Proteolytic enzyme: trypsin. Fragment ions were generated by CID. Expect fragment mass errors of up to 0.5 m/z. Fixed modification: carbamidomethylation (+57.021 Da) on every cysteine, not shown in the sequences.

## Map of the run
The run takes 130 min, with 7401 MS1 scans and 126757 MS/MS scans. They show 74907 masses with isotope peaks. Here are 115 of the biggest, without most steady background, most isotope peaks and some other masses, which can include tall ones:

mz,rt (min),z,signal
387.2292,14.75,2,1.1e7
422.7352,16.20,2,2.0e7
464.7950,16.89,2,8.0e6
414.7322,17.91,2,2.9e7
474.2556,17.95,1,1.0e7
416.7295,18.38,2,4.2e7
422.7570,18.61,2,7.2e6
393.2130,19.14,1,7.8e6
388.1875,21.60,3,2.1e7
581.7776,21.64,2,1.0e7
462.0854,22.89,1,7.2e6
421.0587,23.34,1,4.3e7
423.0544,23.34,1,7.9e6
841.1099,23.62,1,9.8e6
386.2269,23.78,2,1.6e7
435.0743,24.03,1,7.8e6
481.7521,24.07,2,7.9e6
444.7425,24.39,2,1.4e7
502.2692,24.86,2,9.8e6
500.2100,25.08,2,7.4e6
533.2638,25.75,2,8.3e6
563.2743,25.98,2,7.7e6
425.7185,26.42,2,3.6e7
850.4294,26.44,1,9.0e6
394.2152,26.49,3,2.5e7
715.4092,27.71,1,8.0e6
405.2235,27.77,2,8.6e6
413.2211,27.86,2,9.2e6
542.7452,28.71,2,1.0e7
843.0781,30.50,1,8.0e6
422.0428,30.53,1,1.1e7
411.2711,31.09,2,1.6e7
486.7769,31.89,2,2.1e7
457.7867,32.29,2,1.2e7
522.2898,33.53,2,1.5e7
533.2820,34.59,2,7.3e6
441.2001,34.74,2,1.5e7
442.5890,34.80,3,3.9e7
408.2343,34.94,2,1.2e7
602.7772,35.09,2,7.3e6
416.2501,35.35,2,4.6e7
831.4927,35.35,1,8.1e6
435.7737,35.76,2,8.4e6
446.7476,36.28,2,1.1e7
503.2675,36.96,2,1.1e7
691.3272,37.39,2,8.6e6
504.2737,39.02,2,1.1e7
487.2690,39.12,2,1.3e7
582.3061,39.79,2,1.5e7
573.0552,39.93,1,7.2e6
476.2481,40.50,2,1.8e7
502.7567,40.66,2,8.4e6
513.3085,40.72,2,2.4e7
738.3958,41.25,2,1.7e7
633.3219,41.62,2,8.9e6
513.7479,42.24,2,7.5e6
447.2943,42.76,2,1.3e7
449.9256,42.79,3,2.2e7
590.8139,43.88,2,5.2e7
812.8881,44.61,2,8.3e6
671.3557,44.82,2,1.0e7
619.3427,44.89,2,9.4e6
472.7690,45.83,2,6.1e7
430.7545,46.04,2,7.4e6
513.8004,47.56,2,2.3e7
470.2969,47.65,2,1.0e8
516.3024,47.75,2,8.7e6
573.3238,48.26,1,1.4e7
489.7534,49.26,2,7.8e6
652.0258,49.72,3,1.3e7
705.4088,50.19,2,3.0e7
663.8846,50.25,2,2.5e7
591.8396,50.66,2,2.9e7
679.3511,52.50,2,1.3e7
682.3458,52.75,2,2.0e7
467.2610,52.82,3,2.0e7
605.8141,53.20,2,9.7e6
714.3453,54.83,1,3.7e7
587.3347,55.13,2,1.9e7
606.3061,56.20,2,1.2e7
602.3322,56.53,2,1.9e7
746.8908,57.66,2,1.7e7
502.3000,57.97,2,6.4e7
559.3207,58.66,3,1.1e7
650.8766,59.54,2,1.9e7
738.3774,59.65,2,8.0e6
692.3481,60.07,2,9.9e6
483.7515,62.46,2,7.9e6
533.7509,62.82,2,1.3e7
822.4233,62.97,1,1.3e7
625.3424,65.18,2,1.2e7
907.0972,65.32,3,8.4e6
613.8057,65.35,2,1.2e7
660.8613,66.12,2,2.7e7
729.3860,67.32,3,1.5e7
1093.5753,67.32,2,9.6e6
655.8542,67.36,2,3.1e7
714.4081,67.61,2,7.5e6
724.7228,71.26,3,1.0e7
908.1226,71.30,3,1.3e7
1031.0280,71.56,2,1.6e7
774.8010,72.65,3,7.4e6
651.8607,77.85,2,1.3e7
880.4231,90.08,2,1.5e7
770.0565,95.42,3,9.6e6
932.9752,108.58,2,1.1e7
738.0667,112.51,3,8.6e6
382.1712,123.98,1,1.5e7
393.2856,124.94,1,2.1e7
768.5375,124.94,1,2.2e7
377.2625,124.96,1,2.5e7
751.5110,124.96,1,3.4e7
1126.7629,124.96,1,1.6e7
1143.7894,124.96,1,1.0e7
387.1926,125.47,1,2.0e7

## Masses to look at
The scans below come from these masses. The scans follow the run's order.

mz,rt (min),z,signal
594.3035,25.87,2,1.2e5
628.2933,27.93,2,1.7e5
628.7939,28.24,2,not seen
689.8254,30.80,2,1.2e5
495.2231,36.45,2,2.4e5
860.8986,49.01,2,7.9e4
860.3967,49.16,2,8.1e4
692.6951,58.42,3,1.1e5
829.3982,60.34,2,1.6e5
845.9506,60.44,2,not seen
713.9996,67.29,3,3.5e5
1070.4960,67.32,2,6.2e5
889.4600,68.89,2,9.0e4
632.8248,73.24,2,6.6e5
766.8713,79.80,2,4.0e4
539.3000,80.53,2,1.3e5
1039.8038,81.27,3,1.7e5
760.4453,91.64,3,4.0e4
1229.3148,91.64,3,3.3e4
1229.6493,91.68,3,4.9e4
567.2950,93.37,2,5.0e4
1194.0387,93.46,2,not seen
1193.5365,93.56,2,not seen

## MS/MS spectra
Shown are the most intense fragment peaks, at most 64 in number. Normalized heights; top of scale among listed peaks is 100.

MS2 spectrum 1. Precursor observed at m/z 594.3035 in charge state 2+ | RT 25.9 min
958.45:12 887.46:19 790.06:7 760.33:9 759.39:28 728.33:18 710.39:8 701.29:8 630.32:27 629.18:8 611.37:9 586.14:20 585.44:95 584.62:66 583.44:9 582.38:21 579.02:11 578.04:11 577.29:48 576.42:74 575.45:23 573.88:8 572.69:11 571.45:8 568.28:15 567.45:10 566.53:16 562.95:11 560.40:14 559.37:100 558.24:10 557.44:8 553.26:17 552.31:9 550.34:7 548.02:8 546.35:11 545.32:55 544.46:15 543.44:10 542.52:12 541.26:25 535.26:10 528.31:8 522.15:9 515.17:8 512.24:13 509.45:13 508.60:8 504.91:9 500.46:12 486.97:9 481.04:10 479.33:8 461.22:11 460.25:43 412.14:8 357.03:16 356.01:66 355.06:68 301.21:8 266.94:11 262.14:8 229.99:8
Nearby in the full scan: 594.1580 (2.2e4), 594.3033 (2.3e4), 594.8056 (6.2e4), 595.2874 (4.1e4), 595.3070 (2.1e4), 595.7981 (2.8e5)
Best hit: TGAAQEAVN[+0.9840]GIR
Conf.: 0.95
Identified fragments: y4 at 460.25, y5 +V at 559.37, y6 +A at 630.32, y7 +E at 759.39, y8 +Q at 887.46, y9 +A at 958.45, y10 2+ +A at 515.17, b3 +TGA at 229.99, b4 +A at 301.21, b6 +QE at 558.24, b7 +A at 629.18, b8 +V at 728.33, b5-NH3 at 412.14, b7-H2O at 611.37, b8-H2O at 710.39, b6-NH3 or y5-H2O at 541.26, precursor-H2O 2+ at 585.44, y4 isotope at 461.22, y5 isotope at 560.40, y7 isotope at 760.33

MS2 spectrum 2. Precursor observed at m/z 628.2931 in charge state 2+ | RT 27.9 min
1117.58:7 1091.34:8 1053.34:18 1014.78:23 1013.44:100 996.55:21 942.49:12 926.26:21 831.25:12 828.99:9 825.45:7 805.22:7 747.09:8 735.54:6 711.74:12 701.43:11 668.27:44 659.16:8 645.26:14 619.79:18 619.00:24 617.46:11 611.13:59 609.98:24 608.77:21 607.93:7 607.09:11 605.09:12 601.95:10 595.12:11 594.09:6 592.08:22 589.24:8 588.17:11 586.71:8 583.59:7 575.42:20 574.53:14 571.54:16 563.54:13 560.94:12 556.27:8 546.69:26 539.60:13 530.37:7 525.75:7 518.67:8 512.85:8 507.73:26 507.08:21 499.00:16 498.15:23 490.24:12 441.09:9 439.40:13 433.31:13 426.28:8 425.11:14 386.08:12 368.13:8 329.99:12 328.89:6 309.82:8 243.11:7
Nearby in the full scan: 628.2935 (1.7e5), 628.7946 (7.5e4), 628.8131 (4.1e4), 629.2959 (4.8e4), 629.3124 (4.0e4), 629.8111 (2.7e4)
Best hit: IESEEGSVSYR
Conf.: 0.99
Identified fragments: y3 +SYR at 425.11, y5 +SV at 611.13, y6 +G at 668.27, y8 +EE at 926.26, y9 +S at 1013.44, b2 +IE at 243.11, b3 +S at 329.99, b5 +EE at 588.17, b6 +G at 645.26, b8 +SV at 831.25, y5-NH3 at 594.09, b4-H2O at 441.09, y9 2+ or y4-NH3 at 507.08

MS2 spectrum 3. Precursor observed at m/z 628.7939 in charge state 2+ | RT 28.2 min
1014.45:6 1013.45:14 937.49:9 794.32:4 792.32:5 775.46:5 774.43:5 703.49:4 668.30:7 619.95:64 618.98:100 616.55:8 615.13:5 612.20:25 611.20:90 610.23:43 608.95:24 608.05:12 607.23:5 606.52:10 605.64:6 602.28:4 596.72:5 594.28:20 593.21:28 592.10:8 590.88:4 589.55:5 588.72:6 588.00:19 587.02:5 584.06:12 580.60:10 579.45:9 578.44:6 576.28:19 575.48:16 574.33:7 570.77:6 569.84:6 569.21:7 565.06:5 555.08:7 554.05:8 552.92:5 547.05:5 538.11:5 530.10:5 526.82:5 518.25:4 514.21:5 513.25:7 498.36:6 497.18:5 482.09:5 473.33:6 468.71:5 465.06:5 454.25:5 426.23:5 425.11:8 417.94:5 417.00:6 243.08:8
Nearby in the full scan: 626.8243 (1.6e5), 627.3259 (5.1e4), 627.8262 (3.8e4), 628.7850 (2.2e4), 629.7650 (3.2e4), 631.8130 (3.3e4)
Best hit: no peptide assigned

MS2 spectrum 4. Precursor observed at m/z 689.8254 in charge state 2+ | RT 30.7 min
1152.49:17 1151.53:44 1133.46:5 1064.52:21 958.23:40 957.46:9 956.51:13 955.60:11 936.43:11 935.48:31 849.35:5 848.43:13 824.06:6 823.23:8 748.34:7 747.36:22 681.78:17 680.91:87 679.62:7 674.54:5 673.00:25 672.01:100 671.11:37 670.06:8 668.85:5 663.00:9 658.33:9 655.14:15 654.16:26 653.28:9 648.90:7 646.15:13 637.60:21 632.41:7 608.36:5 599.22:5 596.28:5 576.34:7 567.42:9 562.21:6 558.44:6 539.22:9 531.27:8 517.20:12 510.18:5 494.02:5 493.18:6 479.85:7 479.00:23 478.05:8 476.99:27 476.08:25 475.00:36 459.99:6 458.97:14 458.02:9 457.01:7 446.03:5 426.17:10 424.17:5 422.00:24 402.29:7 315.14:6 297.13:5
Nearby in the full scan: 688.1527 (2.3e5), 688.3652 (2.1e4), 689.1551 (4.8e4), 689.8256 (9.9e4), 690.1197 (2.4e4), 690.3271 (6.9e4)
Best hit: NLSESTTEDNLR
Conf.: 0.99
Identified fragments: y3 +NLR at 402.29, y4 +D at 517.20, y6 +TE at 747.36, y7 +T at 848.43, y8 +S at 935.48, y9 +E at 1064.52, y10 +S at 1151.53, y10 2+ at 576.34, b3 +NLS at 315.14, b5 +ES at 531.27, b6 +T at 632.41, y10-H2O at 1133.46, y10-H2O 2+ at 567.42, b3-H2O at 297.13, b4-H2O at 426.17, precursor-H2O 2+ at 680.91, y6 isotope at 748.34, y7 isotope at 849.35, y8 isotope at 936.43, y10 isotope at 1152.49

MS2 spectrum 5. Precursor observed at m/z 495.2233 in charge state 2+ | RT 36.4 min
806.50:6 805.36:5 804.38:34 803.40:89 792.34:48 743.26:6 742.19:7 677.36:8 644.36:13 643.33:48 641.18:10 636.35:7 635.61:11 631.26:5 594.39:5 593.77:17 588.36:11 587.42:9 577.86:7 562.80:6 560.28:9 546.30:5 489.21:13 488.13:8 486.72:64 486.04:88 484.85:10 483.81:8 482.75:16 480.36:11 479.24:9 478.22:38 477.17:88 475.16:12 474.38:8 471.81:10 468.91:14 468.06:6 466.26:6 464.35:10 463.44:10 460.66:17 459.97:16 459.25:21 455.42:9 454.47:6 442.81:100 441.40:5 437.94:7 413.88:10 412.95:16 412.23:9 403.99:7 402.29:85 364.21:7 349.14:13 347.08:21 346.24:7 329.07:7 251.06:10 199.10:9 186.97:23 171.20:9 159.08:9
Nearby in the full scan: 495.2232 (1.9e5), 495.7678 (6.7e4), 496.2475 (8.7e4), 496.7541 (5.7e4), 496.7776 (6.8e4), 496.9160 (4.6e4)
Best hit: GECFFTTK
Conf.: 0.98
Identified fragments: y3 +TTK at 349.14, y5 +FF at 643.33, y6 +C at 803.40, y6 2+ at 402.29, b2 +GE at 186.97, b3 +C at 347.08, b5 +FF at 641.18, b6 +T at 742.19, b3-H2O at 329.07, a2 at 159.08, precursor-H2O 2+ at 486.04, y5 isotope at 644.36, y6 isotope at 804.38

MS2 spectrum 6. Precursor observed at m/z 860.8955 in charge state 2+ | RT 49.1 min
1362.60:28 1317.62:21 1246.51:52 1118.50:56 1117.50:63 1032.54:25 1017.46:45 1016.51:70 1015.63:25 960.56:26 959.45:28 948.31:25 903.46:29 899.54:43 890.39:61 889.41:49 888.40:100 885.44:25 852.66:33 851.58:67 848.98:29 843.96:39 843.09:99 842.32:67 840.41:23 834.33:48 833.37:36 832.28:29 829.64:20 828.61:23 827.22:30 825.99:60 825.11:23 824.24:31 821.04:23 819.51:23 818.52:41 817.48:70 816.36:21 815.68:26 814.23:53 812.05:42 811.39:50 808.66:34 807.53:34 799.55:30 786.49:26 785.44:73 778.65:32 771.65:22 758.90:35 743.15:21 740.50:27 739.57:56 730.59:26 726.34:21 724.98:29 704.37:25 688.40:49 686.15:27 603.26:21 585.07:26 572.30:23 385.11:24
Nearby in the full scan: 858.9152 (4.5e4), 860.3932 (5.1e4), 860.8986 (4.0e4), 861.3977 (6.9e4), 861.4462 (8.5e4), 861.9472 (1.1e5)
Best hit: ELCAETGAAEDDVLAR as its M+1 isotope
Conf.: 0.99
Identified fragments: y6 at 688.40, y7 +E at 817.48, y8 +A at 888.40, y9 +A at 959.45, y10 +G at 1016.51, y11 +T at 1117.50, y12 +E at 1246.51, y13 +A at 1317.62, y14 2+ +C at 739.57, b5 at 603.26, b6 +T at 704.37, b8 +GA at 832.28, b9 +A at 903.46, b10 +E at 1032.54, b3-H2O at 385.11, b9-H2O at 885.44, precursor-H2O 2+ at 851.58, y7 isotope at 818.52, y8 isotope at 889.41, y10 isotope at 1017.46, y11 isotope at 1118.50

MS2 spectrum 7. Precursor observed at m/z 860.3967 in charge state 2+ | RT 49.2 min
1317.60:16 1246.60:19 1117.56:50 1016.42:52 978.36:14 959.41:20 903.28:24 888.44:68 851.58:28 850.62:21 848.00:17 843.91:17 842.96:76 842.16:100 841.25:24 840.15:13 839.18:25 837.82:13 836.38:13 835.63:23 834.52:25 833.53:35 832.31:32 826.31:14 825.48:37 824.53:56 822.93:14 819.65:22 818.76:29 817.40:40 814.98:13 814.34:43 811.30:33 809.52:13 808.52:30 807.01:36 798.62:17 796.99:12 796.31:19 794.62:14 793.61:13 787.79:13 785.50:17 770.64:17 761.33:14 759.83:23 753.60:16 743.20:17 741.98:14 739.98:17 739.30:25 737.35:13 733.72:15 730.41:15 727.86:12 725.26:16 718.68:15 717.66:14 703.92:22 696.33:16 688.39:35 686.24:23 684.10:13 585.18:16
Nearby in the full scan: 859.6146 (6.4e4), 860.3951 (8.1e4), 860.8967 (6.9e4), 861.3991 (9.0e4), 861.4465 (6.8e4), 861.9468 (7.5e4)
Best hit: ELCAETGAAEDDVLAR
Conf.: 0.99
Identified fragments: y6 at 688.39, y7 +E at 817.40, y8 +A at 888.44, y9 +A at 959.41, y10 +G at 1016.42, y11 +T at 1117.56, y12 +E at 1246.60, y13 +A at 1317.60, y14 2+ +C at 739.30, b7 at 761.33, b8 +A at 832.31, b5-H2O at 585.18, b6-H2O at 686.24, b7-H2O at 743.20, b8-H2O at 814.34, precursor-H2O 2+ at 851.58

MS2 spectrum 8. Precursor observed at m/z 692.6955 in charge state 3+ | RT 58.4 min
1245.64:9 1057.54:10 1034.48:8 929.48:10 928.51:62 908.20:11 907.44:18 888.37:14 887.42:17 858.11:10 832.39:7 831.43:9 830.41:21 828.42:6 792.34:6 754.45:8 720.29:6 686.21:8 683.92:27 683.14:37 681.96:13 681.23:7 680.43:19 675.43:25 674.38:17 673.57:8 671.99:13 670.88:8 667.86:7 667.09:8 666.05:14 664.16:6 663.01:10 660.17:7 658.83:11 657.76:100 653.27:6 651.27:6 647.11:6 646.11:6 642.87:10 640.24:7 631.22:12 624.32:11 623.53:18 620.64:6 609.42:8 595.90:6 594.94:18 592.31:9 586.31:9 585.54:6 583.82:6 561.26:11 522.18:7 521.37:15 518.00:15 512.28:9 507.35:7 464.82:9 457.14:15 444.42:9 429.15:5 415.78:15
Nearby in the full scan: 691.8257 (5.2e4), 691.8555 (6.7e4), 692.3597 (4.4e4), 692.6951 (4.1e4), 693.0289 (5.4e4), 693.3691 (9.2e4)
Best hit: TCVLRPSNLFGPGDSSLVR as its M+1 isotope
Conf.: 0.99
Identified fragments: y5 at 561.26, y8 +PGD at 830.41, y8 2+ at 415.78, y9 +G at 887.42, y9 2+ at 444.42, y10 +F at 1034.48, y10 2+ at 518.00, y12 2+ +NL at 631.22, y16 2+ at 858.11, y17 2+ +V at 907.44, b8 at 928.51, b8 2+ at 464.82, b9 2+ +L at 521.37, b10 2+ +F at 594.94, b11 +G at 1245.64, b11 2+ at 623.53, b12 2+ +P at 671.99, b9-H2O 2+ at 512.28, b12-H2O 2+ at 663.01, y8 isotope at 831.43, b8 isotope at 929.48

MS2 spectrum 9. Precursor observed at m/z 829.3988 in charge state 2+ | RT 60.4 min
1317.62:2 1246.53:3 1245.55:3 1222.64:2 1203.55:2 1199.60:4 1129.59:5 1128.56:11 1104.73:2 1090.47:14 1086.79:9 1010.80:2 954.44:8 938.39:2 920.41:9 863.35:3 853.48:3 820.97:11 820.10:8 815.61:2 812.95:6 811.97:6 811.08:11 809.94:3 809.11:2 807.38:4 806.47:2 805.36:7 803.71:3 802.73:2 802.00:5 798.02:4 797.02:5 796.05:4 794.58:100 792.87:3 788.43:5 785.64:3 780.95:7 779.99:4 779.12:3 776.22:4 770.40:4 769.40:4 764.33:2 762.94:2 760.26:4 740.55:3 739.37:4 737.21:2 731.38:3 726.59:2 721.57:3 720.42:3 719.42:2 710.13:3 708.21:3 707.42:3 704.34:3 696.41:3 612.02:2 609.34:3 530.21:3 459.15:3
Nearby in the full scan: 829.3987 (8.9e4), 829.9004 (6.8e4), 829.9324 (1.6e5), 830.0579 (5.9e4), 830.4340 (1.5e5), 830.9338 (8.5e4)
Best hit: [+42.0106]-SEAEAPLITEEAAER
Conf.: 0.90
Identified fragments: y6 at 704.34, y7 +T at 805.36, y10 +PLI at 1128.56, y11 +A at 1199.60, b4 at 459.15, b5 +A at 530.21, b8 +PLI at 853.48, b9 +T at 954.44, b6-H2O at 609.34, y7 isotope at 806.47, y10 isotope at 1129.59

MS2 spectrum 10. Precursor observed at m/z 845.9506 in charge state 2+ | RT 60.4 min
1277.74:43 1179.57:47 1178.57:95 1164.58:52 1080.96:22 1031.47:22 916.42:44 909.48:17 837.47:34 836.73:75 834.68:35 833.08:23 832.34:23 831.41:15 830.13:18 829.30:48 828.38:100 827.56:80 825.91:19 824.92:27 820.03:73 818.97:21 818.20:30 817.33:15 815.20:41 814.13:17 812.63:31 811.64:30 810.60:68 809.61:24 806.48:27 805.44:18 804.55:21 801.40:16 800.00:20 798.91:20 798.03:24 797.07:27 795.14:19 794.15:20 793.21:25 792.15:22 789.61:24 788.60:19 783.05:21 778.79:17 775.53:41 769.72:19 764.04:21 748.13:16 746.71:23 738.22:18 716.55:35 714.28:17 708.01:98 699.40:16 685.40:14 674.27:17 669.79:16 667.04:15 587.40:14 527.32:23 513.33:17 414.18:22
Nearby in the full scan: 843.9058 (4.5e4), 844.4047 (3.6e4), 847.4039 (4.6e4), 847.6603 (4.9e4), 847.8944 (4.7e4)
Best hit: IYHVFDNQFPVAIK
Conf.: 0.99
Identified fragments: y5 at 527.32, y6 +F at 674.27, y8 +NQ at 916.42, y9 +D at 1031.47, y10 +F at 1178.57, y11 +V at 1277.74, y12 2+ +H at 708.01, y13 2+ +Y at 789.61, b3 +IYH at 414.18, b4 +V at 513.33, b6 +FD at 775.53, b9 +NQF at 1164.58, b12 2+ +PVA at 716.55, precursor-H2O 2+ at 836.73, y10 isotope at 1179.57

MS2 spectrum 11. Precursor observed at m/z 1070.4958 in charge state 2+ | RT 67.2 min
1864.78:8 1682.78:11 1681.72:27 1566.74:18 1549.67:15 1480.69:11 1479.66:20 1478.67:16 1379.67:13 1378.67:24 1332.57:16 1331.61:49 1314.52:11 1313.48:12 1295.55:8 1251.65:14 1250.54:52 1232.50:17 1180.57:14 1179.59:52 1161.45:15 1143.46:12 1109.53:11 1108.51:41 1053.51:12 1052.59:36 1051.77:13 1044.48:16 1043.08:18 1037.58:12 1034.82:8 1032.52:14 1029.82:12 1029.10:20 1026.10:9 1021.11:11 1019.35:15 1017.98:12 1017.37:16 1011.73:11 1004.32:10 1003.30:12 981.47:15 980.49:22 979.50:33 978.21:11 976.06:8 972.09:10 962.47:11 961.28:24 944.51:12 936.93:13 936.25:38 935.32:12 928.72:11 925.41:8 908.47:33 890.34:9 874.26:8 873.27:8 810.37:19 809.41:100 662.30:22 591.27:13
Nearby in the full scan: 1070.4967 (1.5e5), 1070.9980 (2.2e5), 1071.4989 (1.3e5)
Best hit: ANCIDSTQAAEAVFASEVEK
Conf.: 0.99
Identified fragments: y5 at 591.27, y6 +A at 662.30, y7 +F at 809.41, y8 +V at 908.47, y9 +A at 979.50, y10 +E at 1108.51, y11 +A at 1179.59, y12 +A at 1250.54, y13 +Q at 1378.67, y14 +T at 1479.66, y15 +S at 1566.74, y16 +D at 1681.72, y18 2+ +CI at 978.21, b8 at 890.34, b9 +A at 961.28, b10 +A at 1032.52, b11 +E at 1161.45, b12 +A at 1232.50, b13 +V at 1331.61, b14 +F at 1478.67, b15 +A at 1549.67, b18 +SEV at 1864.78, b8-NH3 at 873.27, b11-H2O at 1143.46, b13-H2O at 1313.48, y7 isotope at 810.37, y9 isotope at 980.49, y10 isotope at 1109.53, y11 isotope at 1180.57, y12 isotope at 1251.65, b13 isotope at 1332.57, y13 isotope at 1379.67, y14 isotope at 1480.69, y16 isotope at 1682.78

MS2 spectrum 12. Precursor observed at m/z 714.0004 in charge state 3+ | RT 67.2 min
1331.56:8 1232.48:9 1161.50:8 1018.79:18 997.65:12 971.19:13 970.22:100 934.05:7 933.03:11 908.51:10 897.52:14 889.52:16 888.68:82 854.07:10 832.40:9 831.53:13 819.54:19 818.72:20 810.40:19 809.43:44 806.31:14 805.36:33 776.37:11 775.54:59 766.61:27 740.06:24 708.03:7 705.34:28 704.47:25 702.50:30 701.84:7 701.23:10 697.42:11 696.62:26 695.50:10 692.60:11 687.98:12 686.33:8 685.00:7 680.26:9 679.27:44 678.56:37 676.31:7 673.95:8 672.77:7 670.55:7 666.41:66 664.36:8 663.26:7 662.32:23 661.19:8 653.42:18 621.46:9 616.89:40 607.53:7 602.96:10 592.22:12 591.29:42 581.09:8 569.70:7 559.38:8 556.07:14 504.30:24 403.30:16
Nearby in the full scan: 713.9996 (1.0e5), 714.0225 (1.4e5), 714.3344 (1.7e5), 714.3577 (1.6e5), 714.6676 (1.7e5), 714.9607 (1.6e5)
Same neutral mass as scan 11, at another charge and at about the same time. Recurring here: scan 11's b11, b12, b13, y5, y6, y7 and y8.
Best hit: ANCIDSTQAAEAVFASEVEK
Conf.: 0.90
Identified fragments: y4 at 504.30, y5 +S at 591.29, y6 +A at 662.32, y7 +F at 809.43, y8 +V at 908.51, b6 at 661.19, b11 at 1161.50, b12 +A at 1232.48, b12 2+ at 616.89, b13 +V at 1331.56, b13 2+ at 666.41, b14 2+ +F at 740.06, b15 2+ +A at 775.54, b18 2+ +SEV at 933.03, b19 2+ +E at 997.65, precursor-H2O 3+ at 708.03, y5 isotope at 592.22, y6 isotope at 663.26, y7 isotope at 810.40

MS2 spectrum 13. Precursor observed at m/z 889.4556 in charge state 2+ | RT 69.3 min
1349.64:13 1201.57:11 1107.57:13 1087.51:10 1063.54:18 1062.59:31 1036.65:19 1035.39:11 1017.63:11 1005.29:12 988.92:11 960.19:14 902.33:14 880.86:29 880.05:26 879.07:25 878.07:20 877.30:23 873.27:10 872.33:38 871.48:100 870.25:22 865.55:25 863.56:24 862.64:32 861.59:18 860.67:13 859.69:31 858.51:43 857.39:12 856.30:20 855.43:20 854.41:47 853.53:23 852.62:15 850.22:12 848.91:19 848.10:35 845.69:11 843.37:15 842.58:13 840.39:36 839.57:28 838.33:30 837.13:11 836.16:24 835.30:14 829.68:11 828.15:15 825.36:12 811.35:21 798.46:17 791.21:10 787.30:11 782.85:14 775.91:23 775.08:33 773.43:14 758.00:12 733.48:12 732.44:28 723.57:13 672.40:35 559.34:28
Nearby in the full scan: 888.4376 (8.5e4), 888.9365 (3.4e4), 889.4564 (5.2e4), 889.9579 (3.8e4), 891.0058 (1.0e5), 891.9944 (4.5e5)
Best hit: NLSLGTEGFWLQQQR as its M+1 isotope
Conf.: 0.99
Identified fragments: y4 at 559.34, y5 +L at 672.40, y6 +W at 858.51, y8 +GF at 1062.59, y11 +GTE at 1349.64, y6-H2O at 840.39, b10-H2O at 1087.51, b11-NH3 at 1201.57, precursor-H2O 2+ at 880.05, y6 isotope at 859.69, y8 isotope at 1063.54

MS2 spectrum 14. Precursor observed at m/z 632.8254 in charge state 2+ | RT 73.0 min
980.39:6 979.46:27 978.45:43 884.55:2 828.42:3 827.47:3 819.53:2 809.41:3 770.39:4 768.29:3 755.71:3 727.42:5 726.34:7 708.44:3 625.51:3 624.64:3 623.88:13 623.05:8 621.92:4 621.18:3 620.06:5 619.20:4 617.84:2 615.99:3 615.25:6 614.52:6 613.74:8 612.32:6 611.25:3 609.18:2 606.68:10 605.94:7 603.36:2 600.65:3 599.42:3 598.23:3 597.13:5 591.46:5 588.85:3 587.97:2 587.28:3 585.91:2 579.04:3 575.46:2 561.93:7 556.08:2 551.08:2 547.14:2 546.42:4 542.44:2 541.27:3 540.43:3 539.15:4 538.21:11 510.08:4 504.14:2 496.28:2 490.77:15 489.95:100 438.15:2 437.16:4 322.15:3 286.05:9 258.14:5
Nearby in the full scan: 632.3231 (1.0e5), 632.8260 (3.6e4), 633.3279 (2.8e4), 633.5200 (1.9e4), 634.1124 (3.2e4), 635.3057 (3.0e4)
Best hit: DGLPLMVTDFR as its M+1 isotope
Conf.: 0.99
Identified fragments: y2 +FR at 322.15, y3 +D at 437.16, y4 +T at 538.21, y6 +MV at 768.29, y8 +PL at 978.45, y8 2+ at 489.95, b3 +DGL at 286.05, b5 +PL at 496.28, b7 +MV at 726.34, b8 +T at 827.47, y5-H2O at 619.20, b6-H2O at 609.18, b8-H2O at 809.41, a3 at 258.14, precursor-H2O 2+ at 623.05, y4 isotope at 539.15, y8 isotope at 979.46

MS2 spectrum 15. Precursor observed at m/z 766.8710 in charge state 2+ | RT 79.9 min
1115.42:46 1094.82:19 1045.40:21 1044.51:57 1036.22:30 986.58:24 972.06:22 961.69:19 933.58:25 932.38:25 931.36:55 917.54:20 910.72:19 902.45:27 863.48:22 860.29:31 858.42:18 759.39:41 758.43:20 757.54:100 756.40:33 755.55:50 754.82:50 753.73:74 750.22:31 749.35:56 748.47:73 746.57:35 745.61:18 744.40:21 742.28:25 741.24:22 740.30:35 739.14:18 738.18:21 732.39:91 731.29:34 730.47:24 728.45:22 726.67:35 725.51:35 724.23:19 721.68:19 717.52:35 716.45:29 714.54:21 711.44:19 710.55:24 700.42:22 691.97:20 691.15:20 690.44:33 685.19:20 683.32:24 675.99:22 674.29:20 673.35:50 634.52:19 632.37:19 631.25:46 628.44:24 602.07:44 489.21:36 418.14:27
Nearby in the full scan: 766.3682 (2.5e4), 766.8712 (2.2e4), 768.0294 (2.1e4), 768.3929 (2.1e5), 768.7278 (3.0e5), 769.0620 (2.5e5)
Best hit: [+42.0106]-MDSALASAAAIADQR
Conf.: 0.90
Identified fragments: y3 +DQR at 418.14, y4 +A at 489.21, y6 +AI at 673.35, y7 +A at 744.40, y9 +SA at 902.45, b6 at 631.25, b9 +SAA at 860.29, b10 +A at 931.36, b11 +I at 1044.51, b12 +A at 1115.42, precursor-H2O 2+ at 757.54, b6 isotope at 632.37, y6 isotope at 674.29, b10 isotope at 932.38, b11 isotope at 1045.40

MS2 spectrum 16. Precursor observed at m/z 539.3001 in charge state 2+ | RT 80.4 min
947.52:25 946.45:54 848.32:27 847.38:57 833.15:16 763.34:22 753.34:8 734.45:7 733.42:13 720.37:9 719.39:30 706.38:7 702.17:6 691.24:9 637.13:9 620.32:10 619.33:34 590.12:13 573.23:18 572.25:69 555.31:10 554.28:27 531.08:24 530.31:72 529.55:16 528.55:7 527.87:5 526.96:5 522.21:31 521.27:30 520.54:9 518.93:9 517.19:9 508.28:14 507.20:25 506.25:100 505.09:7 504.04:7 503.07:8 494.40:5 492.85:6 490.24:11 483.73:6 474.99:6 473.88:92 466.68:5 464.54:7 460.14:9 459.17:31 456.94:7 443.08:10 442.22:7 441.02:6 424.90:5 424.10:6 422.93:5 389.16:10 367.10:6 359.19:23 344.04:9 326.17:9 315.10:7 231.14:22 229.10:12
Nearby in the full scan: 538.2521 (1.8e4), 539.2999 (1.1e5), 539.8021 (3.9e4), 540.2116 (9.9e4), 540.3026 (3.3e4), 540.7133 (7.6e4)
Best hit: SQVGSIFQVL
Conf.: 0.99
Identified fragments: y2 +VL at 231.14, y3 +Q at 359.19, y4 +F at 506.25, y5 +I at 619.33, y6 +S at 706.38, y7 +G at 763.34, b3 +SQV at 315.10, b5 +GS at 459.17, b6 +I at 572.25, b7 +F at 719.39, b8 +Q at 847.38, b9 +V at 946.45, b5-NH3 at 442.22, b6-H2O at 554.28, precursor-H2O 2+ at 530.31, b5 isotope at 460.14, y4 isotope at 507.20, b6-H2O isotope at 555.31, b6 isotope at 573.23, y5 isotope at 620.32, b7 isotope at 720.37, b8 isotope at 848.32, b9 isotope at 947.52

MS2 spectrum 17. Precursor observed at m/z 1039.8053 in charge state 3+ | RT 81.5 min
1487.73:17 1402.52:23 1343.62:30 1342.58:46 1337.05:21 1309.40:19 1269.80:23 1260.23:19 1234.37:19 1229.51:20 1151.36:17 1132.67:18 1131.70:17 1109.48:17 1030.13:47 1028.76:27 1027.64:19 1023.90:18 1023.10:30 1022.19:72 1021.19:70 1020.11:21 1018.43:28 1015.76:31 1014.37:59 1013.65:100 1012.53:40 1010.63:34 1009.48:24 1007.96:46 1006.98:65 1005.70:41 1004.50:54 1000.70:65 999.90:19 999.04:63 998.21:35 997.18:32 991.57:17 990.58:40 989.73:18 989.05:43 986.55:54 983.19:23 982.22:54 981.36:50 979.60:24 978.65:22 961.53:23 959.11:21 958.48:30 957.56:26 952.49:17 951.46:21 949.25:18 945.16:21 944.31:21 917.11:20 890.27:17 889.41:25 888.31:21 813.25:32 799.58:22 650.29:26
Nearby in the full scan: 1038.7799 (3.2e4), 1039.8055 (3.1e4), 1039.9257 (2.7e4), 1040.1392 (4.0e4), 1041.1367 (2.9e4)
Best hit: ILGPDVQEVDYISWVCDQDAYACSGQK as its M+1 isotope
Conf.: 0.80
Identified fragments: y6 at 650.29, y7 +Y at 813.25, y12 at 1402.52, y15 2+ +SWV at 888.31, y16 2+ +I at 944.31, b9 at 951.46, b11 +DY at 1229.51, b12 +I at 1342.58, b21 2+ at 1234.37, b22 2+ +A at 1269.80, y10-H2O at 1109.48, b17-H2O 2+ at 986.55, b12 isotope at 1343.62

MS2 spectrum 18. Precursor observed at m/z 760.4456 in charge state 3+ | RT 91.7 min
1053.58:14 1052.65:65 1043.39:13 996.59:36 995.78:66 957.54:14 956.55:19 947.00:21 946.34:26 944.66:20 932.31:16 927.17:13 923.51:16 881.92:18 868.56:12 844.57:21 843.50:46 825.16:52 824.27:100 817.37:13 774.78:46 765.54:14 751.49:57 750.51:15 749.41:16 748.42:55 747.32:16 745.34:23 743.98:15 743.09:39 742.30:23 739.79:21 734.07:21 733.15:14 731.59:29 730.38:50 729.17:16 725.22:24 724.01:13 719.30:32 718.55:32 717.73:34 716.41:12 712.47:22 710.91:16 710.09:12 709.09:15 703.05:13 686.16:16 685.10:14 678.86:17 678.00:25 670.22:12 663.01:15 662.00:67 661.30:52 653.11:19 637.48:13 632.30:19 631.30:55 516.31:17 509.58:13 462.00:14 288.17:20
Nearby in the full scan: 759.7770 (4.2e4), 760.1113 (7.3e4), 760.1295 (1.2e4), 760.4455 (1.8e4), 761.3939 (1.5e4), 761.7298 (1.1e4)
Best hit: QIVNSGPIIASQLLLVDEVIR as its M+2 isotope
Conf.: 0.80
Identified fragments: y2 +IR at 288.17, y4 +EV at 516.31, y5 +D at 631.30, y6 +V at 730.38, y7 +L at 843.50, y8 +L at 956.55, y16 2+ at 868.56, b13 2+ at 661.30, b14 2+ +L at 717.73, b15 2+ +L at 774.78, b16 2+ +V at 824.27, b18 2+ +DE at 946.34, b19 2+ +V at 995.78, y6-H2O at 712.47, b14-H2O 2+ at 709.09, b15-H2O 2+ at 765.54, y5 isotope at 632.30, y7 isotope at 844.57, y8 isotope at 957.54

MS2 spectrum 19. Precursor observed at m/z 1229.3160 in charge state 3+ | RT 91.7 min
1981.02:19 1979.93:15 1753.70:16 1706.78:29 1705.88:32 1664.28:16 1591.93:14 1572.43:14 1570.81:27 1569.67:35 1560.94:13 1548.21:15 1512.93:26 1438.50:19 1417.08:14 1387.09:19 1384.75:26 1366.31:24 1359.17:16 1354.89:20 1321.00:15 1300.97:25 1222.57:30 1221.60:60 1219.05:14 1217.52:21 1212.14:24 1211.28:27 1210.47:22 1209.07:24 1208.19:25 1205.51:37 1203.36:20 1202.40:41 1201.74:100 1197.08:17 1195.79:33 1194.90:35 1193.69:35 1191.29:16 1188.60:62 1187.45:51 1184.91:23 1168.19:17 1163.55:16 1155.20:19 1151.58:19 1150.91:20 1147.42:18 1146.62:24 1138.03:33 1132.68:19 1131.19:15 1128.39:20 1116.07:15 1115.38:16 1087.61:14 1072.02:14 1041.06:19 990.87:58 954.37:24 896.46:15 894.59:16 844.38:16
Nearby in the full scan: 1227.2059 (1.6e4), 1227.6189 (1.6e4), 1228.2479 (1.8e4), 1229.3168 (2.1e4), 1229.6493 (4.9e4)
Best hit: LLAHPATPEDLEVGYVPLSLGGAYPGLYLFTSPAR as its M+1 isotope
Conf.: 0.90
Identified fragments: y8 at 954.37, y11 +PGL at 1221.60, y12 +Y at 1384.75, y14 +GA at 1512.93, y15 +G at 1569.67, y19 at 1979.93, y19 2+ at 990.87, y25 2+ at 1321.00, b16 at 1705.88, b22 2+ at 1116.07, b23 2+ +A at 1151.58, b27 2+ at 1366.31, y11 isotope at 1222.57, y15 isotope at 1570.81, b16 isotope at 1706.78, y19 isotope at 1981.02

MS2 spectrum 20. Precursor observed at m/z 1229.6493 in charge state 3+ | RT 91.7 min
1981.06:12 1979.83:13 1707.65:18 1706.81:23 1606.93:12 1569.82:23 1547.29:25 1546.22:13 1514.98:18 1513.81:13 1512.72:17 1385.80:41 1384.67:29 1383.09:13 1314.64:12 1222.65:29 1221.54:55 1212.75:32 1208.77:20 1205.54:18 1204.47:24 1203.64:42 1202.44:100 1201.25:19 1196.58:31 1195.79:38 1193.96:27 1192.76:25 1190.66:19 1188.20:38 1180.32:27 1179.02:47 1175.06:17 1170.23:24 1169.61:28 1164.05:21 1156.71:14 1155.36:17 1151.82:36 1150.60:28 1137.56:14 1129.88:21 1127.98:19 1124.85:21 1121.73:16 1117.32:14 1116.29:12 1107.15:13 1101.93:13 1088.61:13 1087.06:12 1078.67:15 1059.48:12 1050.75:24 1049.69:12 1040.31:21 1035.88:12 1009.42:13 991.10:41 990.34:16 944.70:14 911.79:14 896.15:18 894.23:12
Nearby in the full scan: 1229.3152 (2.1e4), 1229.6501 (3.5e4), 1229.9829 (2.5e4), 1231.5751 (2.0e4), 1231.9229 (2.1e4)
Best hit: LLAHPATPEDLEVGYVPLSLGGAYPGLYLFTSPAR as its M+2 isotope
Conf.: 0.90
Identified fragments: y11 at 1221.54, y12 +Y at 1384.67, y14 +GA at 1512.72, y15 +G at 1569.82, y20 2+ at 1040.31, y21 2+ +Y at 1121.73, b15 at 1606.93, b21 2+ at 1087.06, b20-H2O 2+ or y9-H2O at 1049.69, y11 isotope at 1222.65, y14 isotope at 1513.81

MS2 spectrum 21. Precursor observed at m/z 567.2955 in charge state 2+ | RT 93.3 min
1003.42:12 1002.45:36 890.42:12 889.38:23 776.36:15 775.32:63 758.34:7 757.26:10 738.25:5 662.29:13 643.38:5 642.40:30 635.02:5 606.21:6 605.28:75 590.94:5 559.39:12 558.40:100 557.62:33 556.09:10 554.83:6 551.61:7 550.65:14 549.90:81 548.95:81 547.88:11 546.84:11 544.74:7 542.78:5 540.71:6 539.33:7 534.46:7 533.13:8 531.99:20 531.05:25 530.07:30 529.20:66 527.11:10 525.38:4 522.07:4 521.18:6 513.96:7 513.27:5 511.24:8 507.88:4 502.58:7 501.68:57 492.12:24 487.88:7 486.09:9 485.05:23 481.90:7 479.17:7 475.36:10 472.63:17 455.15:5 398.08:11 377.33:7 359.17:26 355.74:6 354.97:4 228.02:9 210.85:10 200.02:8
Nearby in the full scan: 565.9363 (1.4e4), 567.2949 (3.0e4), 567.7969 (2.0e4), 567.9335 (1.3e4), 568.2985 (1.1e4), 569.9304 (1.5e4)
Best hit: NDFDLGLNLL
Conf.: 0.99
Identified fragments: y3 +NLL at 359.17, y5 +GL at 529.20, y6 +L at 642.40, b4 at 492.12, b5 +L at 605.28, b6 +G at 662.29, b7 +L at 775.32, b8 +N at 889.38, b9 +L at 1002.45, b7-H2O or y7 at 757.26, precursor-H2O 2+ at 558.40, y5 isotope at 530.07, b5 isotope at 606.21, y6 isotope at 643.38, b7 isotope at 776.36, b8 isotope at 890.42, b9 isotope at 1003.42

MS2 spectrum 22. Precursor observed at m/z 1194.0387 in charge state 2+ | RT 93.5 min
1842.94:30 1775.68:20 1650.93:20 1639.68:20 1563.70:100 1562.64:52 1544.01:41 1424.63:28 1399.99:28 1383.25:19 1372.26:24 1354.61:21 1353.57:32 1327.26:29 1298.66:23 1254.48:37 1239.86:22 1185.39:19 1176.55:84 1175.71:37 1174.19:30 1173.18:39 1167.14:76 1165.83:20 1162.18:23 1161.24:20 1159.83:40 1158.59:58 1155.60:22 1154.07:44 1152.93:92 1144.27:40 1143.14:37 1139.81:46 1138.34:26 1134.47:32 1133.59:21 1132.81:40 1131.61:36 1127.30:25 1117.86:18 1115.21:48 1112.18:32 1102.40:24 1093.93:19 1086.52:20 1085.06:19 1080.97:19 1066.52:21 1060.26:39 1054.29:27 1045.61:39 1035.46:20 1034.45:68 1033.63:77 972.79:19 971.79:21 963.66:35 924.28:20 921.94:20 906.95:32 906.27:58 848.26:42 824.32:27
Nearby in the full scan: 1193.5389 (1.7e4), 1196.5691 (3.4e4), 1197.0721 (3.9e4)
Best hit: YDLDDSDPFWVANSWSPFPK as its M+1 isotope
Conf.: 0.75
Identified fragments: y7 at 848.26, y9 +AN at 1033.63, y10 +V at 1132.81, y13 +PFW at 1562.64, y19 2+ at 1112.18, b7 at 824.32, b10 +PFW at 1254.48, b11 +V at 1353.57, b12 +A at 1424.63, b11 isotope at 1354.61

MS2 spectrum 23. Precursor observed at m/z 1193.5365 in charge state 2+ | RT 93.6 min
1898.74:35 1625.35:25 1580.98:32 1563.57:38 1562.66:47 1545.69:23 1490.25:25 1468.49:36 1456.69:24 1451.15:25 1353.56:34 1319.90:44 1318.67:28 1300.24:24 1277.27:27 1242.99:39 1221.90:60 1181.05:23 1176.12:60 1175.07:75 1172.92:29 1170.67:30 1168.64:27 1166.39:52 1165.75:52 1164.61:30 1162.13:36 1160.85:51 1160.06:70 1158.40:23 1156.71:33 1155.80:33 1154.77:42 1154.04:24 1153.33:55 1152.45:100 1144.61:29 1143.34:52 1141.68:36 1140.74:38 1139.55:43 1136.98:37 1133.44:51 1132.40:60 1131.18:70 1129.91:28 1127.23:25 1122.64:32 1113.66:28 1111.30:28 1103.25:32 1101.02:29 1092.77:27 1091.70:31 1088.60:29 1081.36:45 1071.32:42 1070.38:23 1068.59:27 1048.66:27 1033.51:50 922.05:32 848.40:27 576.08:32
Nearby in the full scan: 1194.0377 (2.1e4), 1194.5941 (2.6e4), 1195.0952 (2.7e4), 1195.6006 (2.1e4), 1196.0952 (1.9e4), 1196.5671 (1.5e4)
Best hit: YDLDDSDPFWVANSWSPFPK
Conf.: 0.90
Identified fragments: y7 at 848.40, y9 +AN at 1033.51, y11 +WV at 1318.67, y13 +PF at 1562.66, b9 at 1068.59, b11 +WV at 1353.56, b14 +ANS at 1625.35, b16 +WS at 1898.74, y13-NH3 at 1545.69, y13 isotope at 1563.57

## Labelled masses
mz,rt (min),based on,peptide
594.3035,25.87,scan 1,TGAAQEAVN[+0.9840]GIR
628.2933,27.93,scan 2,IESEEGSVSYR
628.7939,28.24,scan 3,unknown
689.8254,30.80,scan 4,NLSESTTEDNLR
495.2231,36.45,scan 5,GECFFTTK
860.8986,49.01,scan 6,ELCAETGAAEDDVLAR as its M+1 isotope
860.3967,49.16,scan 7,ELCAETGAAEDDVLAR
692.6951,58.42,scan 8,TCVLRPSNLFGPGDSSLVR as its M+1 isotope
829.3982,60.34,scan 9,[+42.0106]-SEAEAPLITEEAAER
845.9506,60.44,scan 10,IYHVFDNQFPVAIK
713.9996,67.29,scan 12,ANCIDSTQAAEAVFASEVEK
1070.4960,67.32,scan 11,ANCIDSTQAAEAVFASEVEK
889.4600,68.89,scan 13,NLSLGTEGFWLQQQR as its M+1 isotope
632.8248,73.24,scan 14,DGLPLMVTDFR as its M+1 isotope
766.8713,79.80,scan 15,[+42.0106]-MDSALASAAAIADQR
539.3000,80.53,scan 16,SQVGSIFQVL
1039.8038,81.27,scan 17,ILGPDVQEVDYISWVCDQDAYACSGQK as its M+1 isotope (uncertain)
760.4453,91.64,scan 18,QIVNSGPIIASQLLLVDEVIR as its M+2 isotope (uncertain)
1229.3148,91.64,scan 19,LLAHPATPEDLEVGYVPLSLGGAYPGLYLFTSPAR as its M+1 isotope
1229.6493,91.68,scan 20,LLAHPATPEDLEVGYVPLSLGGAYPGLYLFTSPAR as its M+2 isotope
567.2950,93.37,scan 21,NDFDLGLNLL
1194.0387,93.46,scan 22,YDLDDSDPFWVANSWSPFPK as its M+1 isotope (uncertain)
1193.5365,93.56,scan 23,YDLDDSDPFWVANSWSPFPK